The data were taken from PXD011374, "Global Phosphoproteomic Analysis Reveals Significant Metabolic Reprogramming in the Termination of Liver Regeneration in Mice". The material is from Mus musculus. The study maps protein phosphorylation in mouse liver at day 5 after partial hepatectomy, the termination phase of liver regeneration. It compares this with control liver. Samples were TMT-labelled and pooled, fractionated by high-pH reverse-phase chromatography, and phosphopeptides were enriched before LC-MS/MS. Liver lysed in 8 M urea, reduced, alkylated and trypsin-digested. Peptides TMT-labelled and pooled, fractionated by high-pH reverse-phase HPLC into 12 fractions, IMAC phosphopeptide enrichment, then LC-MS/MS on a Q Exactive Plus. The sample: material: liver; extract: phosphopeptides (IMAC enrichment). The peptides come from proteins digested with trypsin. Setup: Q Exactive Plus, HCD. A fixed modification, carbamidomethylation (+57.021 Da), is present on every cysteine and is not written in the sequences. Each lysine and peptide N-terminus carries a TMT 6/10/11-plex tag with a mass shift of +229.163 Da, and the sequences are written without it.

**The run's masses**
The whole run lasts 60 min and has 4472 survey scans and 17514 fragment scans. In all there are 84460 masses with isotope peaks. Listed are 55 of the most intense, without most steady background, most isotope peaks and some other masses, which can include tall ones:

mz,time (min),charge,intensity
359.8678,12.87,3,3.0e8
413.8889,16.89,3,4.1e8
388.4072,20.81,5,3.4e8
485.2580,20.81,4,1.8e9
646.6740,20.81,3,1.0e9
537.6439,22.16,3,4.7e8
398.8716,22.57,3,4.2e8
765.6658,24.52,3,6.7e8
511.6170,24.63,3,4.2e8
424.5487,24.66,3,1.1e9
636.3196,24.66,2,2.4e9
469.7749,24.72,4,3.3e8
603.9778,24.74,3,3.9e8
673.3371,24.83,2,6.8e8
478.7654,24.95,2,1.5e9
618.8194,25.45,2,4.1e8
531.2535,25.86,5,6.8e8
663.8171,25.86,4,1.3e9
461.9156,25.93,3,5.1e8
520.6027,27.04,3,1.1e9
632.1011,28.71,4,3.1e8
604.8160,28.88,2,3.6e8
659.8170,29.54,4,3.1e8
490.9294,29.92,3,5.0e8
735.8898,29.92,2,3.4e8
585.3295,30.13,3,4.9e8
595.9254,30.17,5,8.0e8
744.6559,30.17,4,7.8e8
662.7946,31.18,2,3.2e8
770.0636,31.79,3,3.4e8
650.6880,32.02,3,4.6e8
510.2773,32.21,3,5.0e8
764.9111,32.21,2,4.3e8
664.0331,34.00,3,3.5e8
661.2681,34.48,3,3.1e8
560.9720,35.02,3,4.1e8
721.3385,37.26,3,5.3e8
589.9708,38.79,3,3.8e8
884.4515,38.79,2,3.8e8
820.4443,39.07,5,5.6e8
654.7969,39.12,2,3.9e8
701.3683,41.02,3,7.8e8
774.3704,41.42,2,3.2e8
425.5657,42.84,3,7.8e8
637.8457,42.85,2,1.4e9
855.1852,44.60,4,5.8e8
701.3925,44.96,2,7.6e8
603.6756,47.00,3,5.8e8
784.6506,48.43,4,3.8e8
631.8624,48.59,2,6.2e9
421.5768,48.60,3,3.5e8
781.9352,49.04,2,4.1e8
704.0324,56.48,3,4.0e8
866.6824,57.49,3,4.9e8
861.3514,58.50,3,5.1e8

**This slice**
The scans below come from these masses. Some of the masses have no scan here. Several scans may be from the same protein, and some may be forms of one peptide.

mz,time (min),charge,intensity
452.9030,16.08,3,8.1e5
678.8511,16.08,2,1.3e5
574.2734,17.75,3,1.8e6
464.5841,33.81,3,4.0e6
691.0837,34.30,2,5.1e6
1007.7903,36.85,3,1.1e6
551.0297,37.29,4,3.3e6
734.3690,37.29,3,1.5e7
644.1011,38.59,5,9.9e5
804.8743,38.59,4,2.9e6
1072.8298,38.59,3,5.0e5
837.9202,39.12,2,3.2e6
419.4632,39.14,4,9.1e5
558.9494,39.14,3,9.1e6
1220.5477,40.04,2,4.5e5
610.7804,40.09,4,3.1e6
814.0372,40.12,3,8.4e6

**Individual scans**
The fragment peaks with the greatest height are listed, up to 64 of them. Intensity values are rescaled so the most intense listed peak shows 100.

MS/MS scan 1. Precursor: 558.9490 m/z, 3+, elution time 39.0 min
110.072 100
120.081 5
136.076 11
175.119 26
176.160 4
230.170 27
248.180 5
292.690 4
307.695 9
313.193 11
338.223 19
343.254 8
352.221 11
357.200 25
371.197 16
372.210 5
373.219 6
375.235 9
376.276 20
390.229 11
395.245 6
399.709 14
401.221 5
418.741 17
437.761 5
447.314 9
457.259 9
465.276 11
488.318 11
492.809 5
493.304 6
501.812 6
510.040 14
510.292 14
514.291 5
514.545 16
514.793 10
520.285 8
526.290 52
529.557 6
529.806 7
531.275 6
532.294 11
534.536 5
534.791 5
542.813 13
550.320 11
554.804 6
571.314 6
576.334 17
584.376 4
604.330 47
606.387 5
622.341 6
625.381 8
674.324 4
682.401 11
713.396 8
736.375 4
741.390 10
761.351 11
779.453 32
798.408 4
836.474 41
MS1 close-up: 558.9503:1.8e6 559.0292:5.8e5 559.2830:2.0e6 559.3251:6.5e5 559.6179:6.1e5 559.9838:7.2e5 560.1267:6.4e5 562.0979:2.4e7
Candidates:
- TGS(ph)FHGPGHLSLR (prob. 98%)
Protein: Rho GTPase-activating protein 7 (Dlc1, Q9R0Z9)
Peak assignments:
* 110.072 = Imm-H
* 120.081 = Imm-F
* 175.119 = y1
* 230.170 = cleaved tag
* 313.193 = y5(2+)
* 371.197 = b5-98(2+)
* 375.235 = y3
* 390.229 = y7(2+)
* 399.709 = b6-98(2+)
* 418.741 = y8(2+)
* 457.259 = b3-98
* 488.318 = y4
* 526.290 = parent-98(3+)
* 604.330 = b4-98
* 625.381 = y5
* 682.401 = y6
* 741.390 = b5-98
* 779.453 = y7
* 798.408 = b6-98
* 836.474 = y8

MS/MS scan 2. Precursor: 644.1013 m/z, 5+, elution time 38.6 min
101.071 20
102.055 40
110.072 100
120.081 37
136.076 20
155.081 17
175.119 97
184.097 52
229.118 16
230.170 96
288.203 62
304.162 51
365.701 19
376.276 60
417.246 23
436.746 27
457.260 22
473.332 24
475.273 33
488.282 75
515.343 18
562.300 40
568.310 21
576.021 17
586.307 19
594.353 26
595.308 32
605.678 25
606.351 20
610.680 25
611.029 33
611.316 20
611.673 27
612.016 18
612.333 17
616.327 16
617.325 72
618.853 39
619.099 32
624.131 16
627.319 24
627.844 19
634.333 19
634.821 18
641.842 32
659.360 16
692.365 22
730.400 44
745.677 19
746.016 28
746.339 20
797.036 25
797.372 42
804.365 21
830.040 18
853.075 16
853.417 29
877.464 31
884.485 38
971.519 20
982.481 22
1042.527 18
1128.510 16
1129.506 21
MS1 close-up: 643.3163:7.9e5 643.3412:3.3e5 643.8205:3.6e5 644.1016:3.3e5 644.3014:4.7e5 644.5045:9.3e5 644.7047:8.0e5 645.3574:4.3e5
Candidates:
- ASSSPGRPPS(ph)FTQDCSHHSPGLEAEIR (prob. 90%)
- ASSS(ph)PGRPPSFTQDCSHHSPGLEAEIR (prob. 5%)
Protein: FERM, ARHGEF and pleckstrin domain-containing protein 2 (Farp2, Q91VS8)
Peak assignments under the best match:
* 101.071 = Imm-Q
* 102.055 = Imm-E
* 110.072 = Imm-H
* 120.081 = Imm-F
* 155.081 = internal PG
* 175.119 = y1
* 230.170 = cleaved tag
* 288.203 = y2
* 417.246 = y3
* 436.746 = b7(2+)
* 457.260 = b3-18
* 475.273 = b3
* 488.282 = y4
* 562.300 = b4
* 568.310 = b10-98(2+)
* 617.325 = y5
* 641.842 = b11-98(2+)
* 659.360 = b5
* 692.365 = b12-98(2+)
* 730.400 = y6
* 804.365 = y14(2+)
* 884.485 = y8
* 971.519 = y9

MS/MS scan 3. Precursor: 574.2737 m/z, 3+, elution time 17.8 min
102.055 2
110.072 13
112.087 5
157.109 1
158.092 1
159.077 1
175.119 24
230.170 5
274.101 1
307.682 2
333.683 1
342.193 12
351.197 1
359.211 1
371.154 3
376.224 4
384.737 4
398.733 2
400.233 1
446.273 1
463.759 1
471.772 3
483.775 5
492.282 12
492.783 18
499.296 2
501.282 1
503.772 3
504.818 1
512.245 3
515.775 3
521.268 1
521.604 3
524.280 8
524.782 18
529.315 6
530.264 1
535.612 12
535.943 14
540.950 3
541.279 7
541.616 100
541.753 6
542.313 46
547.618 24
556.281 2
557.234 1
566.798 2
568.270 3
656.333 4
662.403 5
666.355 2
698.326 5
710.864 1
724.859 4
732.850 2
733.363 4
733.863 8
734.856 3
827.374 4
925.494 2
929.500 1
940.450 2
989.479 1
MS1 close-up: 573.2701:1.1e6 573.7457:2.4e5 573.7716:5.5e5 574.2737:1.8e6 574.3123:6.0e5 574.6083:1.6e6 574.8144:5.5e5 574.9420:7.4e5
Candidates:
- GNRGS(ph)LEGNSQHR (prob. 99%)
Protein: FERM, ARHGEF and pleckstrin domain-containing protein 2 (Farp2, Q91VS8)
Peak assignments:
* 102.055 = Imm-E
* 110.072 = Imm-H
* 112.087 = Imm-R-17
* 157.109 = y1-18
* 158.092 = y1-17
* 175.119 = y1
* 230.170 = cleaved tag
* 307.682 = b4(2+)
* 342.193 = b5-98(2+)
* 398.733 = b6-98(2+)
* 512.245 = b7(2+)
* 541.616 = parent-98(3+)
* 568.270 = parent-18(3+)
* 656.333 = b11-98(2+)
* 698.326 = y6
* 724.859 = b12-98(2+)
* 827.374 = y7
* 925.494 = b7-98
* 940.450 = y8

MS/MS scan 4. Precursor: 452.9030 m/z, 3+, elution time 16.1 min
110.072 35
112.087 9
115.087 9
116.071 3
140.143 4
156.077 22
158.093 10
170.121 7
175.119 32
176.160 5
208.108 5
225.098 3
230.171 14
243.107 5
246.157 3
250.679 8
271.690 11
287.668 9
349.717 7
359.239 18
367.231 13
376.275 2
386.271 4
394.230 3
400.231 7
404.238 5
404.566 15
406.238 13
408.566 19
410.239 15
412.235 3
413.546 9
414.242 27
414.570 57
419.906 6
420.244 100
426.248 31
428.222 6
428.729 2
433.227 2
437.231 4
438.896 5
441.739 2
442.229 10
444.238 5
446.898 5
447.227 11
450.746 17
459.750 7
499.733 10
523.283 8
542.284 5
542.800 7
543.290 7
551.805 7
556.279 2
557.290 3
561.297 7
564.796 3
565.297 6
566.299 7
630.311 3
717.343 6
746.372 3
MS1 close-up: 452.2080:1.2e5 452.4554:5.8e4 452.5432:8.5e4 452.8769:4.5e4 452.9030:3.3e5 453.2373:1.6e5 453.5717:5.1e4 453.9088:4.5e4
Candidates:
- RRSS(ph)SDLAR (prob. 70%)
- RRS(ph)SSDLAR (prob. 25%)
Protein: Arf-GAP with Rho-GAP domain, ANK repeat and PH domain-containing protein 3 (Arap3, Q8R5G7) (or a close relative)
Peak assignments under the best match:
* 112.087 = Imm-R-17
* 158.093 = y1-17
* 175.119 = y1
* 230.171 = cleaved tag
* 246.157 = y2
* 271.690 = b2(2+)
* 349.717 = b4-98(2+)
* 359.239 = y3
* 386.271 = b1
* 420.244 = parent-98(3+)
* 437.231 = y8-98(2+)
* 446.898 = parent-18(3+)
* 447.227 = parent-17(3+)
* 450.746 = b6-98(2+)
* 499.733 = b6(2+)
* 542.800 = b8-98(2+)
* 543.290 = y5-18
* 556.279 = b7(2+)
* 561.297 = y5
* 717.343 = y7-98

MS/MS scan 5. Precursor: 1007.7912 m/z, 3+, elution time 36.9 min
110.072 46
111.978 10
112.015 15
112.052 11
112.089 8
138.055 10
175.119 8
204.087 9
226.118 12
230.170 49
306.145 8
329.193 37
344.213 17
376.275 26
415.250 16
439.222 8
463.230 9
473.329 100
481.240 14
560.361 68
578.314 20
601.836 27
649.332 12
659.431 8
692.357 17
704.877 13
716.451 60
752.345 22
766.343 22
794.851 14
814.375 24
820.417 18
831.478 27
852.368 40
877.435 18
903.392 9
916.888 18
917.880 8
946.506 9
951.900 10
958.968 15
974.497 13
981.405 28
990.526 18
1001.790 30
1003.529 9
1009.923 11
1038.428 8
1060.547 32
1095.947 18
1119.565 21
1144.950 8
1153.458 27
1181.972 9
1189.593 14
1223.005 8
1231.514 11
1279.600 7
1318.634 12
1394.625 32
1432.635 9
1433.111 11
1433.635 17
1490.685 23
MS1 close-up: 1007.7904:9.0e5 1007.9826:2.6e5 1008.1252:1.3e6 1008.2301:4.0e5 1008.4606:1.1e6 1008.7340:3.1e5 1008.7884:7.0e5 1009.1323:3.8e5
Candidates:
- NAYNQGLECDHGDEEGGDDGVSPK (prob. 99%)
Protein: Inositol 1,4,5-trisphosphate-gated calcium channel ITPR2 (Itpr2, Q9Z329)
Peak assignments:
* 110.072 = Imm-H
* 230.170 = cleaved tag
* 344.213 = b1
* 376.275 = y1
* 415.250 = b2
* 473.329 = y2
* 560.361 = y3
* 578.314 = b3
* 659.431 = y4
* 692.357 = b4
* 716.451 = y5
* 766.343 = b11(2+)
* 794.851 = b12(2+)
* 814.375 = y14(2+)
* 820.417 = b5
* 831.478 = y6
* 852.368 = b13(2+)
* 877.435 = b6
* 916.888 = b14(2+)
* 946.506 = y7
* 951.900 = y16(2+)
* 981.405 = b15(2+)
* 990.526 = b7
* 1001.790 = parent-18(3+)
* 1003.529 = y8
* 1009.923 = b16(2+)
* 1038.428 = b17(2+)
* 1060.547 = y9
* 1095.947 = b18(2+)
* 1119.565 = b8
* 1144.950 = b19-17(2+)
* 1153.458 = b19(2+)
* 1181.972 = b20(2+)
* 1189.593 = y10
* 1231.514 = b21(2+)
* 1279.600 = b9
* 1318.634 = y11
* 1394.625 = b10
* 1490.685 = y13

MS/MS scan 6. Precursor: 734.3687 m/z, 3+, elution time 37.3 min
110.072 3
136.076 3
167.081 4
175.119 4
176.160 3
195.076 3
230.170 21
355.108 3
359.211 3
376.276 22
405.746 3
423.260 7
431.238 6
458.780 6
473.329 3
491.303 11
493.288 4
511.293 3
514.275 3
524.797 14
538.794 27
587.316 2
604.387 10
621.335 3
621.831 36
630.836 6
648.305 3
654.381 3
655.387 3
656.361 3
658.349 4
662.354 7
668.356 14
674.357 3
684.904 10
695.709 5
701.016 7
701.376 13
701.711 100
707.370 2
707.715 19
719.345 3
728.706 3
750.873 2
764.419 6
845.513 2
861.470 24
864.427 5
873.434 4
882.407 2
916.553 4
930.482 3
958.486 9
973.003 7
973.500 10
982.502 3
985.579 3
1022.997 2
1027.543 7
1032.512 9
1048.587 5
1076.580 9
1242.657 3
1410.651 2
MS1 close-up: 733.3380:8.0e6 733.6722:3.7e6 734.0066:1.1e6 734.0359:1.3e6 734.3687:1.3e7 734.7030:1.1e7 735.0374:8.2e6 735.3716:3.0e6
Candidates:
- EKEACPS(ph)PCLDK (prob. 99%)
Protein: FERM, ARHGEF and pleckstrin domain-containing protein 2 (Farp2, Q91VS8)
Peak assignments:
* 230.170 = cleaved tag
* 359.211 = b1
* 376.276 = y1
* 423.260 = b3(2+)
* 431.238 = y5(2+)
* 458.780 = b4(2+)
* 491.303 = y2
* 514.275 = y7-98(2+)
* 538.794 = b5(2+)
* 587.316 = b6(2+)
* 604.387 = y3
* 621.831 = b7-98(2+)
* 701.711 = parent-98(3+)
* 719.345 = b8(2+)
* 764.419 = y4
* 845.513 = b3
* 861.470 = y5
* 864.427 = b11-98(2+)
* 916.553 = b4
* 1027.543 = y7-98
* 1048.587 = a5
* 1076.580 = b5
* 1242.657 = b7-98

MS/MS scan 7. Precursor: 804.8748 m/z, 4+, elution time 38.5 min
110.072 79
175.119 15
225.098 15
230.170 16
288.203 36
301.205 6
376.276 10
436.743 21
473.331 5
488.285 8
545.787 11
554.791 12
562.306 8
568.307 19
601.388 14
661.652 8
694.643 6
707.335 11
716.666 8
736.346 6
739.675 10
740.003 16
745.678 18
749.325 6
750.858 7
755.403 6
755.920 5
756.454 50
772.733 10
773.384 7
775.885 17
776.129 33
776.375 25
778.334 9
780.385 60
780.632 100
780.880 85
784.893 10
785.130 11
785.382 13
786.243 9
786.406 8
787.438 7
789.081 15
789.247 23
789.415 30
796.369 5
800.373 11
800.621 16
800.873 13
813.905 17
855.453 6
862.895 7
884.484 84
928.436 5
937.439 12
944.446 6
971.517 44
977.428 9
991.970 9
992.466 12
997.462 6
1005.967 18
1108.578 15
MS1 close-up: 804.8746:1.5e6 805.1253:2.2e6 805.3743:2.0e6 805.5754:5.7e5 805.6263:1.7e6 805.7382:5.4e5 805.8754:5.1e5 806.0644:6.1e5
Same neutral mass as scan 2, in a different charge state and at about the same time. The peaks in common include scan 2's b4, b7(2+), y1, y2, y4, y8 and y9.
Candidates:
- ASSSPGRPPS(ph)FTQDCSHHSPGLEAEIR (prob. 95%)
Protein: FERM, ARHGEF and pleckstrin domain-containing protein 2 (Farp2, Q91VS8)
Peak assignments:
* 110.072 = Imm-H
* 175.119 = y1
* 225.098 = internal SH
* 230.170 = cleaved tag
* 288.203 = y2
* 301.205 = b1
* 436.743 = b7(2+)
* 488.285 = y4
* 545.787 = y10-18(2+)
* 554.791 = y10(2+)
* 562.306 = b4
* 568.307 = b10-98(2+)
* 749.325 = b18(3+)
* 778.334 = b19(3+)
* 780.385 = parent-98(4+)
* 780.632 = parent-98(4+) M+1
* 780.880 = parent-98(4+) M+2
* 787.438 = y7
* 796.369 = b13-18(2+)
* 800.373 = parent-18(4+)
* 800.621 = parent-17(4+)
* 800.873 = parent-17(4+) M+1
* 813.905 = b14-98(2+)
* 855.453 = b7-17
* 862.895 = b14(2+)
* 884.484 = y8
* 937.439 = b16-98(2+)
* 971.517 = y9
* 977.428 = b16-18(2+)
* 992.466 = y17(2+)
* 1005.967 = b17-98(2+)
* 1108.578 = y10

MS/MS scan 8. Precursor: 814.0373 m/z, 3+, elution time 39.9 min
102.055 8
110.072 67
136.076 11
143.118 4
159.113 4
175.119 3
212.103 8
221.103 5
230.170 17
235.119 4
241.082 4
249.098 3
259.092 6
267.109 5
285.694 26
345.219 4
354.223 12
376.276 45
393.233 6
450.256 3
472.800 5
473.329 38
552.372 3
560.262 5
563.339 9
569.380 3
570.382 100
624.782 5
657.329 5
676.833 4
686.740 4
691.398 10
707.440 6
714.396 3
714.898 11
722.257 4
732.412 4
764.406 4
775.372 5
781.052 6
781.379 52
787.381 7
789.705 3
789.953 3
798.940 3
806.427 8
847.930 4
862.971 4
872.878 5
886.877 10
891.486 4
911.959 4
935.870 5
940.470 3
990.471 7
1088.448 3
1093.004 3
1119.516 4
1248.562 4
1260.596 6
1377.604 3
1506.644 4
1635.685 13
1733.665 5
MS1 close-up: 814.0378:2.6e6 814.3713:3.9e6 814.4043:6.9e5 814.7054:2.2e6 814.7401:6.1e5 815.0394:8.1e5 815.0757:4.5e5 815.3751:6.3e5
Candidates:
- YGLQDS(ph)DEEEEEHPPK (prob. 99%)
Protein: Nuclear pore complex protein Nup98-Nup96 (Nup98, Q6PFD9)
Peak assignments:
* 102.055 = Imm-E
* 110.072 = Imm-H
* 136.076 = Imm-Y
* 230.170 = cleaved tag
* 235.119 = internal HP
* 241.082 = internal EE-18
* 249.098 = internal EH-18
* 259.092 = internal EE
* 267.109 = internal EH
* 285.694 = y3(2+)
* 354.223 = y4(2+)
* 376.276 = y1
* 393.233 = b1
* 450.256 = b2
* 473.329 = y2
* 552.372 = y3-18
* 563.339 = b3
* 570.382 = y3
* 676.833 = y9(2+)
* 691.398 = b4
* 707.440 = y4
* 781.379 = parent-98(3+)
* 806.427 = b5
* 886.877 = b13-98(2+)
* 935.870 = b13(2+)
* 990.471 = b7-98
* 1088.448 = b7
* 1119.516 = b8-98
* 1248.562 = b9-98
* 1377.604 = b10-98
* 1506.644 = b11-98
* 1635.685 = b12-98
* 1733.665 = b12

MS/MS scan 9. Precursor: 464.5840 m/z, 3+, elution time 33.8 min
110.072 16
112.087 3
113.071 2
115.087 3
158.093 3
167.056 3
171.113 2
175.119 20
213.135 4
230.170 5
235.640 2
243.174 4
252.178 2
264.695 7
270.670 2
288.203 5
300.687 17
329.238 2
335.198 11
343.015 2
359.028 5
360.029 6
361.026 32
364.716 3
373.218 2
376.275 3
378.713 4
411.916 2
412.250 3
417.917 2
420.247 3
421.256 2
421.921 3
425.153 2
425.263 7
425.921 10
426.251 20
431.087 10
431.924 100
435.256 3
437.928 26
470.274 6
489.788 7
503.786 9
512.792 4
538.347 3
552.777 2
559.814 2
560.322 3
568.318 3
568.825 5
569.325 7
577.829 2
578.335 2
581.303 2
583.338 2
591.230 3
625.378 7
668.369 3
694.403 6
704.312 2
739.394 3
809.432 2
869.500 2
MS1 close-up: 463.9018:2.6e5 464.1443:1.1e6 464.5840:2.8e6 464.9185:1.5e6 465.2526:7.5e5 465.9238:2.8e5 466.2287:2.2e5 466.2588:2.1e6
Candidates:
- VRDS(ph)SLHLR (prob. 98%)
Protein: Inositol 1,4,5-trisphosphate-gated calcium channel ITPR2 (Itpr2, Q9Z329)
Peak assignments:
* 110.072 = Imm-H
* 112.087 = Imm-R-17
* 158.093 = y1-17
* 175.119 = y1
* 213.135 = y3(2+)
* 230.170 = cleaved tag
* 243.174 = b2(2+)
* 288.203 = y2
* 300.687 = b3(2+)
* 329.238 = b1
* 335.198 = b4-98(2+)
* 378.713 = b5-98(2+)
* 425.263 = y3
* 431.924 = parent-98(3+)
* 435.256 = b6-98(2+)
* 503.786 = b7-98(2+)
* 538.347 = y4
* 552.777 = b7(2+)
* 560.322 = b8-98(2+)
* 583.338 = b3-17
* 625.378 = y5
* 694.403 = y6-98
* 809.432 = y7-98
* 869.500 = b6-98

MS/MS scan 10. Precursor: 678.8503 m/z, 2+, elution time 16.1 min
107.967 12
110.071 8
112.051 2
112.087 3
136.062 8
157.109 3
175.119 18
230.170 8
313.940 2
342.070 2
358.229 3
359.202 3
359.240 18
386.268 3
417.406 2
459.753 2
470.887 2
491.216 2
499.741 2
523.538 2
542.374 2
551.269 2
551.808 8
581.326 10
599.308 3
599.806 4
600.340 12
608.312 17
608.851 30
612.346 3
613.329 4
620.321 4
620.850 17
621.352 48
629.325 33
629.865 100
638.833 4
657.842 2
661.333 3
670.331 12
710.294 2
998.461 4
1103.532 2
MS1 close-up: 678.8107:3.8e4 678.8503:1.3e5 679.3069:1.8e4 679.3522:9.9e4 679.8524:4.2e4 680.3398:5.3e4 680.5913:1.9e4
Candidates:
- RRSSS(ph)DLAR (prob. 40%)
- RRS(ph)SSDLAR (prob. 25%)
- RRSS(ph)SDLAR (prob. 25%)
Protein: Arf-GAP with Rho-GAP domain, ANK repeat and PH domain-containing protein 3 (Arap3, Q8R5G7) (or a close relative)
Peak assignments under the best match:
* 112.087 = Imm-R-17
* 157.109 = y1-18
* 175.119 = y1
* 230.170 = cleaved tag
* 342.070 = internal SSS(ph)
* 359.240 = y3
* 386.268 = b1
* 542.374 = b2
* 629.865 = parent-98(2+)
* 670.331 = parent-17(2+)
* 710.294 = y6-18
* 998.461 = b6

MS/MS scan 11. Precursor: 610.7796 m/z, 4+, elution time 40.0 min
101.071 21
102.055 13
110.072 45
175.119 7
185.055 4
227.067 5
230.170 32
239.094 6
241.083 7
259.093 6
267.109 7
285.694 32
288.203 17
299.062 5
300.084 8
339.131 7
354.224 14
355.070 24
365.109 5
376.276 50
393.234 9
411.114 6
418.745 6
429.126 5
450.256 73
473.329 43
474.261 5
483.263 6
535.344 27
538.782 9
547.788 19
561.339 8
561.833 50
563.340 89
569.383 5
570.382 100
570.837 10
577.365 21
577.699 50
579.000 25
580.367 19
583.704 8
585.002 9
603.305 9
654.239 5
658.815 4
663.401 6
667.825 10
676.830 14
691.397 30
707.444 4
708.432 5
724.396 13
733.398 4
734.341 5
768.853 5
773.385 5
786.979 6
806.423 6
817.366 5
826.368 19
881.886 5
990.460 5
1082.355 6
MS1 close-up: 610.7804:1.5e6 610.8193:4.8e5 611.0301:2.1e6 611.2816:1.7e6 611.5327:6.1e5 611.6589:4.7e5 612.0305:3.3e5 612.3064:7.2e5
The same neutral mass as scan 8, in a different charge state and at about the same time. Recurring here: scan 8's b5, y1, y2, y3, y3(2+), y4, y4(2+) and y9(2+).
Candidates:
- YGLQDS(ph)DEEEEEHPPK (prob. 99%)
Protein: Nuclear pore complex protein Nup98-Nup96 (Nup98, Q6PFD9)
Peak assignments:
* 101.071 = Imm-Q
* 102.055 = Imm-E
* 110.072 = Imm-H
* 230.170 = cleaved tag
* 241.083 = internal EE-18
* 259.093 = internal EE
* 267.109 = internal EH
* 285.694 = y3(2+)
* 354.224 = y4(2+)
* 376.276 = y1
* 393.234 = b1
* 418.745 = y5(2+)
* 450.256 = b2
* 473.329 = y2
* 474.261 = y6-18(2+)
* 483.263 = y6(2+)
* 535.344 = a3
* 538.782 = y7-18(2+)
* 547.788 = y7(2+)
* 563.340 = b3
* 570.382 = y3
* 603.305 = y8-18(2+)
* 663.401 = a4
* 667.825 = y9-18(2+)
* 676.830 = y9(2+)
* 691.397 = b4
* 707.444 = y4
* 734.341 = y10(2+)
* 768.853 = y11-98(2+)
* 806.423 = b5
* 826.368 = y12-98(2+)

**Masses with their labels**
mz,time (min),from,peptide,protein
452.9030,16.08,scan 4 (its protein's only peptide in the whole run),RRSS(ph)SDLAR (site uncertain),Arap3 (or a close relative) (rests on one peptide)
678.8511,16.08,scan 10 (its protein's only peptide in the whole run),RRSSS(ph)DLAR (site uncertain),Arap3 (or a close relative) (rests on one peptide)
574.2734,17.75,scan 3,GNRGS(ph)LEGNSQHR,Farp2
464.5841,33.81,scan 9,VRDS(ph)SLHLR,Itpr2
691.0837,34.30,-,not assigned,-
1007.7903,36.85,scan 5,NAYNQGLECDHGDEEGGDDGVSPK,Itpr2
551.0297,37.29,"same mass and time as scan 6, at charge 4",EKEACPS(ph)PCLDK,Farp2
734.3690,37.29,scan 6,EKEACPS(ph)PCLDK,Farp2
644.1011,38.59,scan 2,ASSSPGRPPS(ph)FTQDCSHHSPGLEAEIR (site uncertain),Farp2
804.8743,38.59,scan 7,ASSSPGRPPS(ph)FTQDCSHHSPGLEAEIR,Farp2
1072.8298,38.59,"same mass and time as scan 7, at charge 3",ASSSPGRPPS(ph)FTQDCSHHSPGLEAEIR,Farp2
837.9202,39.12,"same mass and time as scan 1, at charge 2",TGS(ph)FHGPGHLSLR,Dlc1
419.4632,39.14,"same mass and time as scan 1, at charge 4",TGS(ph)FHGPGHLSLR,Dlc1
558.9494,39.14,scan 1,TGS(ph)FHGPGHLSLR,Dlc1
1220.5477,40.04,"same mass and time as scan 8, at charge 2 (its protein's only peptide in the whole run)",YGLQDS(ph)DEEEEEHPPK,Nup98 (rests on one peptide)
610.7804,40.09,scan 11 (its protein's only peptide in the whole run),YGLQDS(ph)DEEEEEHPPK,Nup98 (rests on one peptide)
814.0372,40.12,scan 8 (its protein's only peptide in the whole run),YGLQDS(ph)DEEEEEHPPK,Nup98 (rests on one peptide)

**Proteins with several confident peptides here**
- Scans 2, 3, 6 and 7: 3 peptides of FERM, ARHGEF and pleckstrin domain-containing protein 2 (Farp2, Q91VS8). These scans cover residues 893-905 and 1025-1063 of its 1065 residues.
- Scans 5 and 9: 2 peptides of Inositol 1,4,5-trisphosphate-gated calcium channel ITPR2 (Itpr2, Q9Z329). These scans cover residues 1852-1860 and 2079-2102 of its 2701 residues.